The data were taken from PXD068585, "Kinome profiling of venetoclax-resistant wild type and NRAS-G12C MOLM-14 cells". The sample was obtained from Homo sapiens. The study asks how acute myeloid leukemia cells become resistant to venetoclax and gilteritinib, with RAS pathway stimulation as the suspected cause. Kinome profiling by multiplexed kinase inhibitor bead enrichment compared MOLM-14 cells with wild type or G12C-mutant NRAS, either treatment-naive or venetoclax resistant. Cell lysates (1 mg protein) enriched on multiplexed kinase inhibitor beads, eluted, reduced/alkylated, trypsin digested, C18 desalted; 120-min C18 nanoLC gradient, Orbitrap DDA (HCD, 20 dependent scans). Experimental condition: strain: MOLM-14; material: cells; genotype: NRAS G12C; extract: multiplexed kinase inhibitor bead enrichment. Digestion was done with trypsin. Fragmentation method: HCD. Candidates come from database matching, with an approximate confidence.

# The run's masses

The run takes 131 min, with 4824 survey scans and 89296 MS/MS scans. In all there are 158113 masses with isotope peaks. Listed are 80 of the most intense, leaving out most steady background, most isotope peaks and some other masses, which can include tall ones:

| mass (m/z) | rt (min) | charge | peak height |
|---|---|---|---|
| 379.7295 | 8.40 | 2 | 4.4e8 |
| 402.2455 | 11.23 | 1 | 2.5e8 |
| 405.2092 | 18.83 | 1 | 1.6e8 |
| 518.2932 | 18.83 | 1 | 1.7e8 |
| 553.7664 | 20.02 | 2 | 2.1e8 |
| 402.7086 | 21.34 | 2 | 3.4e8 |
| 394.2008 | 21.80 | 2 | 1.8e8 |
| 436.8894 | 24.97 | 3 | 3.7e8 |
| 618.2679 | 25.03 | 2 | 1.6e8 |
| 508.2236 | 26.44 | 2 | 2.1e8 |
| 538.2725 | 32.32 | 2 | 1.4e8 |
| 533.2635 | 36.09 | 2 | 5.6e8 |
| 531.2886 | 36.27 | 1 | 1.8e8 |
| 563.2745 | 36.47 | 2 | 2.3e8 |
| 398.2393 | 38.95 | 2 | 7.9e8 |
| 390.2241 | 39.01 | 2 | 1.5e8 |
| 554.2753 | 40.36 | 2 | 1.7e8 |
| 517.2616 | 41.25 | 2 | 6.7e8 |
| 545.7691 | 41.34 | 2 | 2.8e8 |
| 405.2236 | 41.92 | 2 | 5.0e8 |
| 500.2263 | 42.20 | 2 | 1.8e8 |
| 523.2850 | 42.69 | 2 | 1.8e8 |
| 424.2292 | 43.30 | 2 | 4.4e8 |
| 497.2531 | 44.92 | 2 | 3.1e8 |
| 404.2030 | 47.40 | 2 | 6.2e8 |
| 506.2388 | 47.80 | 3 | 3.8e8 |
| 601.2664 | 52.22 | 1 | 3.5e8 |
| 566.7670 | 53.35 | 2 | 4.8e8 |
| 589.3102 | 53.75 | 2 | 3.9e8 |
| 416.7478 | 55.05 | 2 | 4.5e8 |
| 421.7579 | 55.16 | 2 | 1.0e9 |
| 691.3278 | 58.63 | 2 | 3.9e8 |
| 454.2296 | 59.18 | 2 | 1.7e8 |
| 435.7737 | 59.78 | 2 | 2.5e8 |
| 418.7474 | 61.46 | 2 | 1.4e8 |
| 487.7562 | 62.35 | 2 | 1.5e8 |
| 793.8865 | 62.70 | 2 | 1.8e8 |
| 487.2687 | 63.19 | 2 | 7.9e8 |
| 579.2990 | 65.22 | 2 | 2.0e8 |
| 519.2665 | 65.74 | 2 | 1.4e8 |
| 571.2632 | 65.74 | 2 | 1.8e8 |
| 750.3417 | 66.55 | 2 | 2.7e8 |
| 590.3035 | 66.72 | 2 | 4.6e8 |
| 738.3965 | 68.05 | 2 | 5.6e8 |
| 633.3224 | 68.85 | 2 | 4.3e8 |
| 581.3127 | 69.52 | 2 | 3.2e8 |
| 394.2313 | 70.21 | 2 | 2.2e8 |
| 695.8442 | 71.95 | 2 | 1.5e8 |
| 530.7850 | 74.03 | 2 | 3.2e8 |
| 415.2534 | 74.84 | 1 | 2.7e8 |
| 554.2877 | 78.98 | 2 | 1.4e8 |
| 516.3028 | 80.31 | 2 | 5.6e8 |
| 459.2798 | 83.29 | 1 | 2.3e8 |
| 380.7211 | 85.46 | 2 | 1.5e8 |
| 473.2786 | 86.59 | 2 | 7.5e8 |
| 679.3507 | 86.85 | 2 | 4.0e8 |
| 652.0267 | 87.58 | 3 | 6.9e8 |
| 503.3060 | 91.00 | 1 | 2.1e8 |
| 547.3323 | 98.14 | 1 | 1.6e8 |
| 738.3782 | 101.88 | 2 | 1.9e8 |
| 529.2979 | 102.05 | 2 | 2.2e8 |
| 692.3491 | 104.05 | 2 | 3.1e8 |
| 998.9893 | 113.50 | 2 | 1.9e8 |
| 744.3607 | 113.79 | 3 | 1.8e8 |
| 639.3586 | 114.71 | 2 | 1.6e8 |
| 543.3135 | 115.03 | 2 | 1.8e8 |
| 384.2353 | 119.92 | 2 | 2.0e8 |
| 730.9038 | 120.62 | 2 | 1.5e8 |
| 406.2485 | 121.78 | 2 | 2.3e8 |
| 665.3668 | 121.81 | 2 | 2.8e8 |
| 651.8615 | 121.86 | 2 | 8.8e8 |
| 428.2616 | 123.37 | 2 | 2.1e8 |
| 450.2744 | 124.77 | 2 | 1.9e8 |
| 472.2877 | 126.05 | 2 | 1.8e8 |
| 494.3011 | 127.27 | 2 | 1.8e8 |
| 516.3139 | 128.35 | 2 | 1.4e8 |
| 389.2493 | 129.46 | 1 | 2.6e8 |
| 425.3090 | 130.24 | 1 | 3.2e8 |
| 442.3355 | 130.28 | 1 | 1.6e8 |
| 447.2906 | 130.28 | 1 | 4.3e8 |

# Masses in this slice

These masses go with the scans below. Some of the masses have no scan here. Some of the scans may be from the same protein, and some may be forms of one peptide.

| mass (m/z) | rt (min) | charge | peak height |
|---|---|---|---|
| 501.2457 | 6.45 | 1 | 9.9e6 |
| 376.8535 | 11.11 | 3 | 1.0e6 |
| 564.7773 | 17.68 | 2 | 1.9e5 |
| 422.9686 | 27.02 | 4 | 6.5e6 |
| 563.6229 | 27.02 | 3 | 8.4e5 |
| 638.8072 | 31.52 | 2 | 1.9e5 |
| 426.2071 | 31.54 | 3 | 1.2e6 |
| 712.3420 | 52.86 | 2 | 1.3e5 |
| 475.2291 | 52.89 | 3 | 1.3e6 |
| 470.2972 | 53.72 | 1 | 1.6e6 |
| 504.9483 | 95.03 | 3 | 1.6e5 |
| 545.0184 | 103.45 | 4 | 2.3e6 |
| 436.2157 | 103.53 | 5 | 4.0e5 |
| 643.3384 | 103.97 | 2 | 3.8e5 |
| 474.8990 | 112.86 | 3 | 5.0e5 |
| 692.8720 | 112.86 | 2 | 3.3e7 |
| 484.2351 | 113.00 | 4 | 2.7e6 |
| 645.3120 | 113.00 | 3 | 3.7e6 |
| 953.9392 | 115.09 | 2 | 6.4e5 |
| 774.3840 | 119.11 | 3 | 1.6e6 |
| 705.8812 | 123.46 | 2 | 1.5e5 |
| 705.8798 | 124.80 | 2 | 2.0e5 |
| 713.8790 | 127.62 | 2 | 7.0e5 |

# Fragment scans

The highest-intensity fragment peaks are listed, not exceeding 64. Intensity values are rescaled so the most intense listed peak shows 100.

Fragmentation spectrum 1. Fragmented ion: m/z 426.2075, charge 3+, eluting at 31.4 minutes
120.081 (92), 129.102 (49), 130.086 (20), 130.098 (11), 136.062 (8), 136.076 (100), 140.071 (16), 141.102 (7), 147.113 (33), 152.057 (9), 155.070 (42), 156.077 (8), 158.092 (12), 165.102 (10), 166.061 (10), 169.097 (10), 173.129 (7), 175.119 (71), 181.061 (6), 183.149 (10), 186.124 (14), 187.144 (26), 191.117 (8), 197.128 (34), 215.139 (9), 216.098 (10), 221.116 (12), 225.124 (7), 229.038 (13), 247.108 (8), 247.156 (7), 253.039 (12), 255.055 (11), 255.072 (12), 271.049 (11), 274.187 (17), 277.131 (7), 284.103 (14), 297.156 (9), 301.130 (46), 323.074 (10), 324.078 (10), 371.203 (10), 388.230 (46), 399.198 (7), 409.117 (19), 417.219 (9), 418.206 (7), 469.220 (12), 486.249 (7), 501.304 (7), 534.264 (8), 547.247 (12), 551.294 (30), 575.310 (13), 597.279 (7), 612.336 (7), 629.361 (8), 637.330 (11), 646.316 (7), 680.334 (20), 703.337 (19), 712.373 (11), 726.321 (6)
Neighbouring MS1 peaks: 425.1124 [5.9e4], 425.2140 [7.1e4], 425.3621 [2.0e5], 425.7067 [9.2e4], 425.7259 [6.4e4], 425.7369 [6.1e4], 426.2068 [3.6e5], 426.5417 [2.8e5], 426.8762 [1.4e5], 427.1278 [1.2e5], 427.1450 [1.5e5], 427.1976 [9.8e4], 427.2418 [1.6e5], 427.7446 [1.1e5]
Fragment matches: 175.119 y1, 274.187 y2, 388.230 y3, 551.294 y4, 680.334 y5, 301.130 b2, 469.220 b4, 597.279 b5, 726.321 b6, 158.092 y1-NH3, 371.203 y3-NH3, 534.264 y4-NH3, 297.156 int PAQ, 136.076 immonium Y
Match: YHPAQEYNVR (confidence 0.99)

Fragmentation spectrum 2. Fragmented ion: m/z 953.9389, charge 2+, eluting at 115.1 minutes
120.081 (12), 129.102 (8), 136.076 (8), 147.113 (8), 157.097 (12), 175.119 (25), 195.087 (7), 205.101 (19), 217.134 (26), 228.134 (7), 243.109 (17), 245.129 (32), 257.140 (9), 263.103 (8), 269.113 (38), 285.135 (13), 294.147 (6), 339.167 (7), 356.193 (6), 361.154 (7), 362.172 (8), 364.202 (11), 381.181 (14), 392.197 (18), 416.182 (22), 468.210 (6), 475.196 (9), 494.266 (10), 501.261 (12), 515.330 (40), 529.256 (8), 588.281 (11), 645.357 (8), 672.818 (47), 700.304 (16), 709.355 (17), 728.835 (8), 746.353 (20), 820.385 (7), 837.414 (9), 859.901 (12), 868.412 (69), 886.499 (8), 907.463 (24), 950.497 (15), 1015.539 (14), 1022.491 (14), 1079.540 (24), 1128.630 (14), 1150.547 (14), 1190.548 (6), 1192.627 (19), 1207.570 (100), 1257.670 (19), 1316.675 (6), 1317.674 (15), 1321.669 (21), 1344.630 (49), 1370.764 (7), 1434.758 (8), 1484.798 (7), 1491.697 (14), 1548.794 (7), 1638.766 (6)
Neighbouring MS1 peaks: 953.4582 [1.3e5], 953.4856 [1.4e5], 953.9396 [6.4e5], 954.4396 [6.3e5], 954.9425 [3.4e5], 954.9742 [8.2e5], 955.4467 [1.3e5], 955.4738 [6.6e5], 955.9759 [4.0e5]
Fragment matches: 175.119 y1, 515.330 y4, 907.463 y7, 1022.491 y8, 1150.547 y9, 1207.570 y10, 1344.630 y11, 672.818 y11 2+, 1491.697 y12, 746.353 y12 2+, 1638.766 y13, 868.412 y14 2+, 269.113 b2, 416.182 b3, 700.304 b5, 1190.548 y10-NH3, 859.901 y14-NH3 2+, 195.087 int HG, 217.134 int PF-CO, 245.129 int PF, 257.140 int FH-CO, 285.135 int FH, 392.197 int PFF, 529.256 int PFFH, 120.081 immonium F, 136.076 immonium Y
Match: (+42.01)-EPFFHGQDNYDQLVR (confidence 0.90)

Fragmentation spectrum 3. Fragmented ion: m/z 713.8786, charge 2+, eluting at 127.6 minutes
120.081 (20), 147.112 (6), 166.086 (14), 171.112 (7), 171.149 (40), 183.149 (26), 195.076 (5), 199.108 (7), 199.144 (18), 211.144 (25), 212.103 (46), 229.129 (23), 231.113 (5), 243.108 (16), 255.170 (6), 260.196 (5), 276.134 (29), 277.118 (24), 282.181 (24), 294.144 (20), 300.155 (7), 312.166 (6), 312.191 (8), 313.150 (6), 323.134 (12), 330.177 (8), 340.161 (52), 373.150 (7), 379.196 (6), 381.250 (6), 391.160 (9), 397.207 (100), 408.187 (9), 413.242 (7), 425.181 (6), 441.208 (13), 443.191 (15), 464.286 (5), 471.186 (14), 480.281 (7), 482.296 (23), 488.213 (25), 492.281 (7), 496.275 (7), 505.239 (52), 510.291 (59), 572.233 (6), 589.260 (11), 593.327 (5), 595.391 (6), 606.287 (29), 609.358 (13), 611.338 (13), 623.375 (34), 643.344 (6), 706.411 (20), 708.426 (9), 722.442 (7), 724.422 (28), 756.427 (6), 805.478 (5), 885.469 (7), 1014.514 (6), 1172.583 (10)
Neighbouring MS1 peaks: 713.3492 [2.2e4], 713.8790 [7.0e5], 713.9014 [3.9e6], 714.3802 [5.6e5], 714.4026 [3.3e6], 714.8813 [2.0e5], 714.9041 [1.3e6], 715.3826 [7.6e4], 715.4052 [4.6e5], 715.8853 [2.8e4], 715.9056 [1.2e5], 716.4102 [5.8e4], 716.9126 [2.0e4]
Fragment matches: 147.112 y1, 260.196 y2, 480.281 y4, 643.344 y5, 756.427 y6, 885.469 y7, 1014.514 y8, 1172.583 y10, 255.170 b2, 312.191 b3, 413.242 b4
Match: (+42.01)-VLGTEELYGYLK (confidence 0.40)

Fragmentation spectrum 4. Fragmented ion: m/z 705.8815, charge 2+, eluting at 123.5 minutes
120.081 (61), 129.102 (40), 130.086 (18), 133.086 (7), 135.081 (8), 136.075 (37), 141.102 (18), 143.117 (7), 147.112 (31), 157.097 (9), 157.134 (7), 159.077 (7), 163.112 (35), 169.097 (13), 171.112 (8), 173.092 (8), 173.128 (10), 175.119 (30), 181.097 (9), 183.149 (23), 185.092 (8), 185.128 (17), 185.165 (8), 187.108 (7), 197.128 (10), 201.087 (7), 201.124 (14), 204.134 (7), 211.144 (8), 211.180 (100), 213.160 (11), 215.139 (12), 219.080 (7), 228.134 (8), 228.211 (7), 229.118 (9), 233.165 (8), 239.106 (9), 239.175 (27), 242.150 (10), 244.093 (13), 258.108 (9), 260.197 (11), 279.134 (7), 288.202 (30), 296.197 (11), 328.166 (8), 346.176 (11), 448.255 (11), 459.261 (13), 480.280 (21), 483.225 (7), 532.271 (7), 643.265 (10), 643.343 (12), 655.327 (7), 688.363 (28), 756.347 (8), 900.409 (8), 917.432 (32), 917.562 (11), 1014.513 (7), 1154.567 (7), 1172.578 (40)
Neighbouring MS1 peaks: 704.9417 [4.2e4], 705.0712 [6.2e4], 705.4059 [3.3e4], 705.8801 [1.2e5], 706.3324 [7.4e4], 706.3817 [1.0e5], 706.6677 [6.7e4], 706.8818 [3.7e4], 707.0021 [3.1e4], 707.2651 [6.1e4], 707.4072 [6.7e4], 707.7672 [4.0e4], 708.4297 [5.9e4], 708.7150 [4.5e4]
Fragment matches: 147.112 y1, 260.197 y2, 480.280 y4, 643.343 y5, 1014.513 y8, 1172.578 y10, 239.175 b2, 296.197 b3, 655.327 b6, 129.102 y1-H2O, 130.086 y1-NH3, 1154.567 y10-H2O, 211.180 a2, 136.075 immonium Y
Match: (+26.02)-VLGTEELYGYLK (confidence 0.75)

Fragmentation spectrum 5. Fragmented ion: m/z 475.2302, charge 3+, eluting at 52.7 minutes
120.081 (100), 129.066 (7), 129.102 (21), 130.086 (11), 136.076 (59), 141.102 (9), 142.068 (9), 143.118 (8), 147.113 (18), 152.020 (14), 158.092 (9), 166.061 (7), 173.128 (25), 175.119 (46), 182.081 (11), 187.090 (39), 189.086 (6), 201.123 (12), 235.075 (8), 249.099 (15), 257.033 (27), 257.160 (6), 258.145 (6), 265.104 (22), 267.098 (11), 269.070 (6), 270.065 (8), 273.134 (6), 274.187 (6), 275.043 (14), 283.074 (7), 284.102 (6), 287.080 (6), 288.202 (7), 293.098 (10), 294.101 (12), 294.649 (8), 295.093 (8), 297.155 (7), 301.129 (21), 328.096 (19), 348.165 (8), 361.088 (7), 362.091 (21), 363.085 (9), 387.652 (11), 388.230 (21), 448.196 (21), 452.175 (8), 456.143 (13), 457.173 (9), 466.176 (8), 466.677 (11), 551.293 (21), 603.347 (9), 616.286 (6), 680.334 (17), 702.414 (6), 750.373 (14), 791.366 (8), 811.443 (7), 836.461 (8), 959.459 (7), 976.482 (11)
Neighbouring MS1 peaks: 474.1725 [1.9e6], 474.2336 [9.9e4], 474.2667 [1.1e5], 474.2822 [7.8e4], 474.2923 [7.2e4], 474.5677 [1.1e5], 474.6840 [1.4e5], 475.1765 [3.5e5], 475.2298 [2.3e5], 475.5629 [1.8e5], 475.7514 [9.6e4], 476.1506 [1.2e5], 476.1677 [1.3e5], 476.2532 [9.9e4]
Against scan 1, the neutral mass is about 147.07 Da heavier. Recurring here: that scan's y1, y2, y3, y4 and y5. Shifted by that mass: scan 1's b2 to 448.196 (b3 here), b4 to 616.286 (b5 here).
Fragment matches: 175.119 y1, 274.187 y2, 388.230 y3, 551.293 y4, 680.334 y5, 976.482 y8, 448.196 b3, 616.286 b5, 158.092 y1-NH3, 257.160 y2-NH3, 791.366 y6-NH3, 959.459 y8-NH3, 297.155 int PAQ, 120.081 immonium F, 136.076 immonium Y
Match: FYHPAQEYNVR (confidence 0.99)

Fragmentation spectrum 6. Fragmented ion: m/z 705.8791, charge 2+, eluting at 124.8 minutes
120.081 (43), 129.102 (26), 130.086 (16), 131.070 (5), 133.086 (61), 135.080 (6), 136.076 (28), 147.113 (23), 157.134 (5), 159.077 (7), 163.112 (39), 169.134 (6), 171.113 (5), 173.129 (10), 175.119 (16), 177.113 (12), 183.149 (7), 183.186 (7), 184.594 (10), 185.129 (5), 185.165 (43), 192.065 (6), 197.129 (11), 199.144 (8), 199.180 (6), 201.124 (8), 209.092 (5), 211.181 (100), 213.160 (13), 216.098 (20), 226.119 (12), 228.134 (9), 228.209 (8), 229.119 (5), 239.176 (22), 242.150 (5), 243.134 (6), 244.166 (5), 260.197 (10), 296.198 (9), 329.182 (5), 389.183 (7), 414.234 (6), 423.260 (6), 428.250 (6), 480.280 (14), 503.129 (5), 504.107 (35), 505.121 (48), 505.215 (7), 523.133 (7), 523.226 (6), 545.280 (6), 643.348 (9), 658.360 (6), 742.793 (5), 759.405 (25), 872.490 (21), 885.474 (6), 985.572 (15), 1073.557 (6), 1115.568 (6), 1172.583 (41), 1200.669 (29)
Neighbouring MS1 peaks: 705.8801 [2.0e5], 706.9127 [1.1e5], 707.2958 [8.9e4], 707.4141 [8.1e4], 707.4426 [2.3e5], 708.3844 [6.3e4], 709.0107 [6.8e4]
Fragment matches: 147.113 y1, 260.197 y2, 423.260 y3, 480.280 y4, 643.348 y5, 885.474 y7, 1115.568 y9, 1172.583 y10, 239.176 b2, 296.198 b3, 129.102 y1-H2O, 130.086 y1-NH3, 211.181 a2, 136.076 immonium Y
Match: (+26.02)-VLGTEELYGYLK (confidence 0.85)

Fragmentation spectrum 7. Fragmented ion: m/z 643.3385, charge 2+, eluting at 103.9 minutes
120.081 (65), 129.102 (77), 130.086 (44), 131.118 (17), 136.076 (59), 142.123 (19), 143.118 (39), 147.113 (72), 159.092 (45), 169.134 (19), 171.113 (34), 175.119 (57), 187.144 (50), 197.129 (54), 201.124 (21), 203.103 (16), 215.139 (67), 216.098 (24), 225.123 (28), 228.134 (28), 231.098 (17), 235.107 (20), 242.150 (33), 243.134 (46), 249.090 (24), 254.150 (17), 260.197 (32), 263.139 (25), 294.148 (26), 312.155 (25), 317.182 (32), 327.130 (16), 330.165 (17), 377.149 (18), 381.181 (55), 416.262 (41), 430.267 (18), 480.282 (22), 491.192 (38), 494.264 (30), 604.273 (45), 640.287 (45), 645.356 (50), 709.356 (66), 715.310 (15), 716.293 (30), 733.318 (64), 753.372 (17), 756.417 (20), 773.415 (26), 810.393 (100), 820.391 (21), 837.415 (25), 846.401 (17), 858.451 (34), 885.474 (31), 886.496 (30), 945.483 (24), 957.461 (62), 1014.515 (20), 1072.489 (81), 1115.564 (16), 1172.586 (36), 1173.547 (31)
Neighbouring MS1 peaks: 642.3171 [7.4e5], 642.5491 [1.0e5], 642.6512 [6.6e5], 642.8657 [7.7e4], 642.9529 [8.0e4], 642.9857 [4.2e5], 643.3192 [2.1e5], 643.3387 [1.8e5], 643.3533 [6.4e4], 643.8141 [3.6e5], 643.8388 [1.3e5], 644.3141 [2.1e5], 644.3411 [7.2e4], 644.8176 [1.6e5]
Compared with scan 6, this peptide measures about 125.08 Da lighter. The peaks in common include scan 6's y1, y2, y4, y7, y9 and y10. Shifted by that mass: scan 6's b3 to 171.113 (b2 here).
Fragment matches: 147.113 y1, 260.197 y2, 480.282 y4, 885.474 y7, 1014.515 y8, 1115.564 y9, 1172.586 y10, 171.113 b2, 129.102 y1-H2O, 130.086 y1-NH3, 254.150 b3-H2O, 143.118 a2, 136.076 immonium Y
Match: LGTEELYGYLK (confidence 0.99)

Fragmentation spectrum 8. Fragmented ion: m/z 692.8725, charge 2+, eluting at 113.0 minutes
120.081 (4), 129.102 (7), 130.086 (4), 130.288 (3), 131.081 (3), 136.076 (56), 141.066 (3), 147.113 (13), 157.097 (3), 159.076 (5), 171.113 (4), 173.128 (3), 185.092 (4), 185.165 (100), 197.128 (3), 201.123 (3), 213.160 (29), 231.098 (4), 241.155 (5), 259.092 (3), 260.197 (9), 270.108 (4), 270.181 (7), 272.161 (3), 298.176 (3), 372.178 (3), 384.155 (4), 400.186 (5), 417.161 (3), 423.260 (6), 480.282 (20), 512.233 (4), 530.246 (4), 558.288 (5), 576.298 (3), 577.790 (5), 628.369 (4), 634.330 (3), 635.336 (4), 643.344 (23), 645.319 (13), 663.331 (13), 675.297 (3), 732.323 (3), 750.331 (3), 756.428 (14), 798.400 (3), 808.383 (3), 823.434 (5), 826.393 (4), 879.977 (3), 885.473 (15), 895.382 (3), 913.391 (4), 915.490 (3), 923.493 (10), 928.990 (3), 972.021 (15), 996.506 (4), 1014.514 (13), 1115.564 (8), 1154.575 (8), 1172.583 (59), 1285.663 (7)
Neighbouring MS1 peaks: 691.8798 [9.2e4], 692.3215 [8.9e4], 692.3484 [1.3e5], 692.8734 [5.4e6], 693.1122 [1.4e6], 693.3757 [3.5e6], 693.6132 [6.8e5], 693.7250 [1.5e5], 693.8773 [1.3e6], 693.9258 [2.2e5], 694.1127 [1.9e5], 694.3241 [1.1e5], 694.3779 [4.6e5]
Against scan 6, the neutral mass is about 26.01 Da lighter. Recurring here: scan 6's y1, y2, y3, y4, y5, y7, y9 and y10. Shifted by that mass: that scan's b2 to 213.160, b3 to 270.181.
Fragment matches: 147.113 y1, 260.197 y2, 423.260 y3, 480.282 y4, 643.344 y5, 756.428 y6, 885.473 y7, 1014.514 y8, 1115.564 y9, 558.288 y9 2+, 1172.583 y10, 1285.663 y11, 213.160 b2, 270.181 b3, 129.102 y1-H2O, 130.086 y1-NH3, 996.506 y8-H2O, 1154.575 y10-H2O, 577.790 y10-H2O 2+, 634.330 y11-H2O 2+, 185.165 a2, 131.081 int GT-CO, 141.066 int GT-H2O, 159.076 int GT, 171.113 int LG, 231.098 int TE, 259.092 int EE, 272.161 int LGT, 372.178 int EEL, 384.155 int YGY, 417.161 int GTEE, 136.076 immonium Y
Match: VLGTEELYGYLK (confidence 0.99)

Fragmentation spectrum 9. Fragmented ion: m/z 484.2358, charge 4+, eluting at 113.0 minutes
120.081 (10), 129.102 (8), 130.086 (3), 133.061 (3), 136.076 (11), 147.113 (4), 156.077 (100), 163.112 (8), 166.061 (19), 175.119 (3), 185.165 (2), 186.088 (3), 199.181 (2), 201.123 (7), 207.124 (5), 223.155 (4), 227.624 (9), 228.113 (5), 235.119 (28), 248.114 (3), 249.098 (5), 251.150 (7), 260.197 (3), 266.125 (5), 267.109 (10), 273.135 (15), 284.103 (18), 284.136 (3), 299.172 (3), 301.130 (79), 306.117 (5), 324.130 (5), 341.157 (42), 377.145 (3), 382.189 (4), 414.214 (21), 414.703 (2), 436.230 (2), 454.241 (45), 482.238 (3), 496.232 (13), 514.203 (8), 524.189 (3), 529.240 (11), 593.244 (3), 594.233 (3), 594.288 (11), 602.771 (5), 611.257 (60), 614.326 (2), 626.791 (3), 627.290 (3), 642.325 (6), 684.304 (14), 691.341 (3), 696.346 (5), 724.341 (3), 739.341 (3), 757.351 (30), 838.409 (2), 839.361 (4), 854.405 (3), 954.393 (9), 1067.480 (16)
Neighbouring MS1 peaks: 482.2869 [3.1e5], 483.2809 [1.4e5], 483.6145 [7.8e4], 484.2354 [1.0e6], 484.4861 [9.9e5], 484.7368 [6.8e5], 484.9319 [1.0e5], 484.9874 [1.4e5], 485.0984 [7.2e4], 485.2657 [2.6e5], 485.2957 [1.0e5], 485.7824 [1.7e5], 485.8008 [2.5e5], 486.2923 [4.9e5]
Fragment matches: 156.077 y1, 284.136 y2, 341.157 y3, 454.241 y4, 227.624 y4 2+, 301.130 b2, 414.214 b3, 529.240 b4, 642.325 b5, 757.351 b6, 854.405 b7, 496.232 b8 2+, 626.791 b10 2+, 684.304 b11 2+, 266.125 y2-H2O, 267.109 y2-NH3, 324.130 y3-NH3, 436.230 y4-H2O, 739.341 b6-H2O, 273.135 a2, 614.326 a5, 186.088 int GQ, 207.124 int PH-CO, 223.155 int HI-CO, 235.119 int PH, 251.150 int HI, 299.172 int LGQ, 377.145 int FND, 382.189 int PHF, 514.203 int HFND, 611.257 int PHFND, 724.341 int PHFNDI, 120.081 immonium F, 136.076 immonium Y, 627.290 b10 2+ iso1
Match: YHIDLDPHFNDILGQH (confidence 0.99)

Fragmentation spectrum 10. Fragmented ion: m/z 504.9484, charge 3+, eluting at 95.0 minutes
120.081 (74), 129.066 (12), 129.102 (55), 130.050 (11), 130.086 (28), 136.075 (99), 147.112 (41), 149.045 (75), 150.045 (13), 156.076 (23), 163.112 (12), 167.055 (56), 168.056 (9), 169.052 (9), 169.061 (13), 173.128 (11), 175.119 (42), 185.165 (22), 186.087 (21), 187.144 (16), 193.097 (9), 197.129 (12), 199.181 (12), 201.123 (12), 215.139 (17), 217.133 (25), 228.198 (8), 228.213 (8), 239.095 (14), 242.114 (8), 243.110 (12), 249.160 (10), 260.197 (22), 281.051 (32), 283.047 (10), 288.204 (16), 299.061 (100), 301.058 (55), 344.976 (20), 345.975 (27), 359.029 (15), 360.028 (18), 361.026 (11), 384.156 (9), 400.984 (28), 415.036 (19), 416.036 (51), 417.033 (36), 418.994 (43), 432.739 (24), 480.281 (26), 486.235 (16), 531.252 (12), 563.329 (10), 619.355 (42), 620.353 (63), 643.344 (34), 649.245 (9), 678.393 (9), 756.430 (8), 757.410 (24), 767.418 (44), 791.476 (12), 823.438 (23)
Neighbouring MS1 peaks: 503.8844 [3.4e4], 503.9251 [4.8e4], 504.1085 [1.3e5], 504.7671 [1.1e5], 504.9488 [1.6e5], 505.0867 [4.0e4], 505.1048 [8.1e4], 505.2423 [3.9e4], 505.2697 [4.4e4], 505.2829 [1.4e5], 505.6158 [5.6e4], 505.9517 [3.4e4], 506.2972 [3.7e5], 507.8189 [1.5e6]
Against scan 8, the neutral mass is about 128.09 Da heavier. Shared peaks include scan 8's y1, y2, y4, y5 and y6.
Fragment matches: 147.112 y1, 260.197 y2, 480.281 y4, 643.344 y5, 756.430 y6, 757.410 b7, 129.102 y1-H2O, 130.086 y1-NH3, 136.075 immonium Y
Match: KVLGTEELYGYLK (confidence 0.90)

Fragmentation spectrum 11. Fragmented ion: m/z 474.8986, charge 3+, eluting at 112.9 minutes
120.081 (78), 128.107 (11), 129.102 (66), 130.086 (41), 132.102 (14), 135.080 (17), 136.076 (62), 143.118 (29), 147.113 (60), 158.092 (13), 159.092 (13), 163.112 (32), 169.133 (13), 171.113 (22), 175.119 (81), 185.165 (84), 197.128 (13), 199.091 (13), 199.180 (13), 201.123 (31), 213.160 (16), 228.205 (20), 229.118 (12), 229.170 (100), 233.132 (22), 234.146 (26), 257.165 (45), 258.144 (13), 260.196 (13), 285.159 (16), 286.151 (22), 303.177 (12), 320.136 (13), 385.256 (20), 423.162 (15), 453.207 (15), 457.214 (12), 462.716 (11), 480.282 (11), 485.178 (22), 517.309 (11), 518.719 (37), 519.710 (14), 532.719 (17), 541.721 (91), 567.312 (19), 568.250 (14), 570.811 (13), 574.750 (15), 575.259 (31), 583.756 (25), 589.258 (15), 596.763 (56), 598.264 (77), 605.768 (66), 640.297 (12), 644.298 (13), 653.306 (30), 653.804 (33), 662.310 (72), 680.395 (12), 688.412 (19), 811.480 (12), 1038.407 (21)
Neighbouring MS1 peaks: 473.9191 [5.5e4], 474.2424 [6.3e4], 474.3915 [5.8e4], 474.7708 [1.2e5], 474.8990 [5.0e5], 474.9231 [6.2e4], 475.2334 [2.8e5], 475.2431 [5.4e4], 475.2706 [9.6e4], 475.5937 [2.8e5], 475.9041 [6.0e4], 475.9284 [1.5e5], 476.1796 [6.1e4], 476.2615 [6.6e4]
Fragment matches: 147.113 y1, 260.196 y2, 480.282 y4, 605.768 y10 2+, 662.310 y11 2+, 213.160 b2, 129.102 y1-H2O, 130.086 y1-NH3, 453.207 y7-H2O 2+, 568.250 y9-H2O 2+, 596.763 y10-H2O 2+, 653.306 y11-H2O 2+, 185.165 a2, 136.076 immonium Y, 653.804 y11-H2O 2+ iso1
Match: VLGTEELYGYLK plus a calcium ion in place of two protons (+37.947 Da), site not determined (confidence 0.40)

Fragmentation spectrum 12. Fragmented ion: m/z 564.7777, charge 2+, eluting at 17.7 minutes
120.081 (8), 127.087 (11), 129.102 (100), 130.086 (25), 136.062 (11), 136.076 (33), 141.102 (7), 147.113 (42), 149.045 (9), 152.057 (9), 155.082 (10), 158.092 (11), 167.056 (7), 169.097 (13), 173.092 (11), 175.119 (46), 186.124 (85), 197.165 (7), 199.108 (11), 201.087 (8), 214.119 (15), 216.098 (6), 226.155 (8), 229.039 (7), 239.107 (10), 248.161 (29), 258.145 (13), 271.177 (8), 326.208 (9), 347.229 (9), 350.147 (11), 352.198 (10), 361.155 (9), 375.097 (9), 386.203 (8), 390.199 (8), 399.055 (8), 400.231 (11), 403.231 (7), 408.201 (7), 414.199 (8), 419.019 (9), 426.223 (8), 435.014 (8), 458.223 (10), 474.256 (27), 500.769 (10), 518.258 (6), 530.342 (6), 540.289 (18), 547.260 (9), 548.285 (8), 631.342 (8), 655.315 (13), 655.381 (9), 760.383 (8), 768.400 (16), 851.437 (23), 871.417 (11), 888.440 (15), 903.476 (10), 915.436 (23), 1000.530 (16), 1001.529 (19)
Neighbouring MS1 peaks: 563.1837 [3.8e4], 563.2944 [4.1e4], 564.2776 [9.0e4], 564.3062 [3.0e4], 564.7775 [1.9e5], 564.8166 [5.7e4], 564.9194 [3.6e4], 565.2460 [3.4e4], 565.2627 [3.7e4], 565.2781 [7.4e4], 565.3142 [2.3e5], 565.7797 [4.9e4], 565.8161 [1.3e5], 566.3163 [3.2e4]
Fragment matches: 147.113 y1, 403.231 y3, 540.289 y4, 655.315 y5, 768.400 y6, 915.436 y7, 458.223 y7 2+, 214.119 b2, 361.155 b3, 129.102 y1-H2O, 130.086 y1-NH3, 258.145 y2-NH3, 386.203 y3-NH3, 851.437 y7-CH4SO, 426.223 y7-CH4SO 2+, 186.124 a2
Match: NVM(+15.99)IDHQQK (confidence 0.99)

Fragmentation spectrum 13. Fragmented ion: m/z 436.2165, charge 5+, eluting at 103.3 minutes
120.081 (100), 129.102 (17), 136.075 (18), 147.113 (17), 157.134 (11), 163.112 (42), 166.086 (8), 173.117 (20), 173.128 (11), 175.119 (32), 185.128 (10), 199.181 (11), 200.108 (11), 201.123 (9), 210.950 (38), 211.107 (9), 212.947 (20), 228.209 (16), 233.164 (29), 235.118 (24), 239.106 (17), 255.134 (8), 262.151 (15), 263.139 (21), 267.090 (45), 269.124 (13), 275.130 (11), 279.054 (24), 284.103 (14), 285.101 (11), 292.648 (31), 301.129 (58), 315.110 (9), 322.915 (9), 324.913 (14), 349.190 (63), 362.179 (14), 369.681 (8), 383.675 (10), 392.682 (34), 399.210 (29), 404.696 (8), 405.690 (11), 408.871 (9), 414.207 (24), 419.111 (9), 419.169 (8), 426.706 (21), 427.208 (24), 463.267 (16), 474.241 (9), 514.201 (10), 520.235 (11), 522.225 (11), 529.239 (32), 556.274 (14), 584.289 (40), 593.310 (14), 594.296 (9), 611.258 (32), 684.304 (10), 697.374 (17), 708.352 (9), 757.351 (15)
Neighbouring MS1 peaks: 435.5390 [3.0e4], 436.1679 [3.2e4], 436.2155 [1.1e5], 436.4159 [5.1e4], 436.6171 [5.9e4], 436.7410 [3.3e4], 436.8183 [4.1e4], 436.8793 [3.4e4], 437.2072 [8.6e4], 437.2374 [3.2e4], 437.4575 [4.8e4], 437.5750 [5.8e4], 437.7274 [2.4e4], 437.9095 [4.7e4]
Against scan 9, this peptide measures about 243.13 Da heavier. Shared peaks include scan 9's b2, b4, b6 and b11 2+. Moved by the same mass, divided by the ion's charge: scan 9's y1 to 399.210 (y3 here), y3 to 584.289 (y5 here), y4 to 697.374 (y6 here), y4 2+ to 349.190 (y6 2+ here).
Fragment matches: 175.119 y1, 262.151 y2, 399.210 y3, 200.108 y3 2+, 584.289 y5, 292.648 y5 2+, 697.374 y6, 349.190 y6 2+, 474.241 y12 3+, 301.129 b2, 529.239 b4, 757.351 b6, 684.304 b11 2+, 255.134 y4-H2O 2+, 235.118 int PH, 514.201 int HFND, 611.258 int PHFND, 120.081 immonium F, 136.075 immonium Y
Match: YHIDLDPHFNDILGQHSR (confidence 0.99)

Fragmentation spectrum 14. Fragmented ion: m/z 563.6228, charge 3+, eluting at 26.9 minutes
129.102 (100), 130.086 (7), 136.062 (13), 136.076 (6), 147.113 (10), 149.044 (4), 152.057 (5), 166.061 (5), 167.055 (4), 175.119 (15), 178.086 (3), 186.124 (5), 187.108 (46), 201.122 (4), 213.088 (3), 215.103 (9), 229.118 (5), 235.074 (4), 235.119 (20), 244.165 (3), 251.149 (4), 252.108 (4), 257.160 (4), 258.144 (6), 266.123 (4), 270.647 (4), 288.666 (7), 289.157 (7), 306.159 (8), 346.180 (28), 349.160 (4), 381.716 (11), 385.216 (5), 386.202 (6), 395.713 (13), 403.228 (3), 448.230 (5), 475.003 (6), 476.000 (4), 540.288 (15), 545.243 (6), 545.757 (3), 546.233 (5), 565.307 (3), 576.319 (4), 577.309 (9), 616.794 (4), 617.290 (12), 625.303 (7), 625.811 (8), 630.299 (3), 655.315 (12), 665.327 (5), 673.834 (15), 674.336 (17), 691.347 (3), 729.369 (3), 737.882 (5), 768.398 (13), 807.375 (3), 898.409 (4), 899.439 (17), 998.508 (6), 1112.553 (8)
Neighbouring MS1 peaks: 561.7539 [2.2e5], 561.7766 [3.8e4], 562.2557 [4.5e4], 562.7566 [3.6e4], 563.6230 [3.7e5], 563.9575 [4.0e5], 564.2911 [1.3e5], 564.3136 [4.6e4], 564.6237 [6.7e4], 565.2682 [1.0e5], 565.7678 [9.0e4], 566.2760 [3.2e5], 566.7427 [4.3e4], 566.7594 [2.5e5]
Against scan 12, the neutral mass is about 560.31 Da heavier. Shared peaks include scan 12's y1, y3, y4, y5 and y6.
Fragment matches: 147.113 y1, 403.228 y3, 540.288 y4, 270.647 y4 2+, 655.315 y5, 768.398 y6, 899.439 y7, 998.508 y8, 1112.553 y9, 625.303 y10 2+, 673.834 y11 2+, 737.882 y12 2+, 215.103 b2, 577.309 b5, 289.157 b5 2+, 691.347 b6, 346.180 b6 2+, 395.713 b7 2+, 129.102 y1-H2O, 130.086 y1-NH3, 257.160 y2-H2O, 258.144 y2-NH3, 385.216 y3-H2O, 386.202 y3-NH3, 616.794 y10-NH3 2+, 665.327 y11-NH3 2+, 729.369 y12-NH3 2+, 187.108 a2, 201.122 int ID-CO, 229.118 int ID, 235.119 int PH, 252.108 int HN, 266.123 int HQ, 349.160 int PHN, 448.230 int PHNV, 625.811 y10 2+ iso1, 674.336 y11 2+ iso1
Match: DVKPHNVMIDHQQK (confidence 0.99)

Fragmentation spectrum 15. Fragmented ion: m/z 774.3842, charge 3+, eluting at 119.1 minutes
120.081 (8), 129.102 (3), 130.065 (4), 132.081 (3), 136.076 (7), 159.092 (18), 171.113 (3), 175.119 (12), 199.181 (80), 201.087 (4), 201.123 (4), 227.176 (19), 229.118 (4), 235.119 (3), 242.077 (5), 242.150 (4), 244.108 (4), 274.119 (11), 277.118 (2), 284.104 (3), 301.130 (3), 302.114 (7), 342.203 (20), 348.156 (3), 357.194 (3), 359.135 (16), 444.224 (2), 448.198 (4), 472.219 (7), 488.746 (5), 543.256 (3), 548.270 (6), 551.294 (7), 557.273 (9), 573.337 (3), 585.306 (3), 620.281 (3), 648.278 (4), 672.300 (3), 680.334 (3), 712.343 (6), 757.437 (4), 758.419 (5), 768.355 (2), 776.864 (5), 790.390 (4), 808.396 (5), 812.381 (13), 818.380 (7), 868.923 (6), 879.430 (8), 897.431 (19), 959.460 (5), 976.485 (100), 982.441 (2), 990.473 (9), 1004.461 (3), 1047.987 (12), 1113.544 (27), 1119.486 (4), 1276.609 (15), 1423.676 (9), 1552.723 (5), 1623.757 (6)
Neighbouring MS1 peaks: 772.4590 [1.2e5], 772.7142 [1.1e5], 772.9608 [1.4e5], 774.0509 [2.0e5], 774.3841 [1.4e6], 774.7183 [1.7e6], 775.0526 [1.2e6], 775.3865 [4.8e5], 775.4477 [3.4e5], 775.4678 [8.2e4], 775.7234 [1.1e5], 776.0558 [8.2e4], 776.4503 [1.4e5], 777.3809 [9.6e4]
Relative to scan 5, this peptide measures about 897.46 Da heavier. Shared peaks include that scan's y1, y4, y5 and y8.
Fragment matches: 175.119 y1, 551.294 y4, 680.334 y5, 808.396 y6, 879.430 y7, 976.485 y8, 488.746 y8 2+, 1113.544 y9, 557.273 y9 2+, 1276.609 y10, 1423.676 y11, 712.343 y11 2+, 1552.723 y12, 776.864 y12 2+, 1623.757 y13, 812.381 y13 2+, 868.923 y14 2+, 897.431 y15 2+, 990.473 y16 2+, 1047.987 y17 2+, 227.176 b2, 342.203 b3, 585.306 b5, 790.390 y6-H2O, 959.460 y8-NH3, 548.270 y9-H2O 2+, 768.355 y12-NH3 2+, 199.181 a2, 171.113 int GL, 201.087 int AE, 201.123 int ID-CO, 229.118 int ID, 235.119 int HP, 242.150 int GLA, 244.108 int WG, 274.119 int DW-CO, 277.118 int EF, 301.130 int YH, 302.114 int DW, 348.156 int AEF, 357.194 int WGL, 359.135 int DWG, 448.198 int FYH, 472.219 int IDWG, 120.081 immonium F, 136.076 immonium Y, 159.092 immonium W
Match: LIDWGLAEFYHPAQEYNVR (confidence 0.99)

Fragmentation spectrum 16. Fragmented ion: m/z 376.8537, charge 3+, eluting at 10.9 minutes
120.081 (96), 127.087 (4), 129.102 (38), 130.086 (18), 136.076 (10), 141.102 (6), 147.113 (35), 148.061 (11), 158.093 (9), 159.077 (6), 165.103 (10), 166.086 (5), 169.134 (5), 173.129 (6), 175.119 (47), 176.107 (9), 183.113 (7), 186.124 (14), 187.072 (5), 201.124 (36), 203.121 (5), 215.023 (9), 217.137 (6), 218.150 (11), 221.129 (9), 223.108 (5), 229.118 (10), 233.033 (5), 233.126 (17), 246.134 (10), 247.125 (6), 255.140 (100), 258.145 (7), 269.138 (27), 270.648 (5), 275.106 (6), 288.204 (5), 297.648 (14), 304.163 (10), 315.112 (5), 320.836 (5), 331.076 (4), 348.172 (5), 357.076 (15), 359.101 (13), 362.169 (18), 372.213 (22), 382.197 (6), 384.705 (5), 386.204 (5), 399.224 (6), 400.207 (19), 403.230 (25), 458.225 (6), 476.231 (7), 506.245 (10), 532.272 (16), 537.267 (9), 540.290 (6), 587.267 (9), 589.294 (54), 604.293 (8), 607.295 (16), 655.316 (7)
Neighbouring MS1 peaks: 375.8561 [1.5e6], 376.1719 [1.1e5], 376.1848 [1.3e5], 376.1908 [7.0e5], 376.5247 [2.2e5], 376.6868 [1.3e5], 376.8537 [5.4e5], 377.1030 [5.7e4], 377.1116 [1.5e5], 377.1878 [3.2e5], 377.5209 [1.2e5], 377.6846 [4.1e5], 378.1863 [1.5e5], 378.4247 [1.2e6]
Same neutral mass as scan 12, at another charge, but 7 min earlier. Recurring here: scan 12's y1, y3, y4, y5 and y7 2+.
Fragment matches: 147.113 y1, 403.230 y3, 540.290 y4, 270.648 y4 2+, 655.316 y5, 384.705 y6 2+, 458.225 y7 2+, 129.102 y1-H2O, 130.086 y1-NH3, 258.145 y2-NH3, 386.204 y3-NH3, 186.124 a2
Match: NVM(+15.99)IDHQQK (confidence 0.90)

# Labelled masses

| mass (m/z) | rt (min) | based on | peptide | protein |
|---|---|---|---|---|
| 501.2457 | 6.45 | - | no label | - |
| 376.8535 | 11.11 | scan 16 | NVM(+15.99)IDHQQK | CSNK2A2 |
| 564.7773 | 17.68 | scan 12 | NVM(+15.99)IDHQQK | CSNK2A2 |
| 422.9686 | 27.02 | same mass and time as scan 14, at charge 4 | DVKPHNVMIDHQQK | CSNK2A2 |
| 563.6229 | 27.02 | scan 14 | DVKPHNVMIDHQQK | CSNK2A2 |
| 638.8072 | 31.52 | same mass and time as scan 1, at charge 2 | YHPAQEYNVR | CSNK2A2 |
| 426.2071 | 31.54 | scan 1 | YHPAQEYNVR | CSNK2A2 |
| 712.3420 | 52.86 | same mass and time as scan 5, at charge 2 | FYHPAQEYNVR | CSNK2A2 |
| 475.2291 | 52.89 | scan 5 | FYHPAQEYNVR | CSNK2A2 |
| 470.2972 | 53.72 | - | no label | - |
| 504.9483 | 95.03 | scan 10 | KVLGTEELYGYLK | CSNK2A2 |
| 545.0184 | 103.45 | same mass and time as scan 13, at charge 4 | YHIDLDPHFNDILGQHSR | CSNK2A2 |
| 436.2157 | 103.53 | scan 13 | YHIDLDPHFNDILGQHSR | CSNK2A2 |
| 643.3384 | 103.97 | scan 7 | LGTEELYGYLK | CSNK2A2 |
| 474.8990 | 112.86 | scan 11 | VLGTEELYGYLK plus a calcium ion in place of two protons (+37.947 Da), site not determined (only a guess) | CSNK2A2, if the peptide is right |
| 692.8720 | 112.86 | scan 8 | VLGTEELYGYLK | CSNK2A2 |
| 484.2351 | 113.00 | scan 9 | YHIDLDPHFNDILGQH | CSNK2A2 |
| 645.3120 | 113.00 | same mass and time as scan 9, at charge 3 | YHIDLDPHFNDILGQH | CSNK2A2 |
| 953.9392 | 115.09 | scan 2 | (+42.01)-EPFFHGQDNYDQLVR | CSNK2A2 |
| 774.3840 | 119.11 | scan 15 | LIDWGLAEFYHPAQEYNVR | CSNK2A2 |
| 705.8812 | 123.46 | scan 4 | (+26.02)-VLGTEELYGYLK (uncertain) | CSNK2A2, if the peptide is right |
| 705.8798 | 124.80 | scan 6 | (+26.02)-VLGTEELYGYLK | CSNK2A2 |
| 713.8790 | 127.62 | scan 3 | (+42.01)-VLGTEELYGYLK (only a guess) | CSNK2A2, if the peptide is right |

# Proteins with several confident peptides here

- Scans 1, 2, 5, 6, 7, 8, 9, 10, 12, 13, 14, 15 and 16: 11 peptides of Casein kinase II subunit alpha' (CSNK2A2, P19784). These scans cover residues 157-170, 174-192, 231-245, 248-260 and 262-279 of its 350 residues. Scans 3, 4 and 11 may belong here too.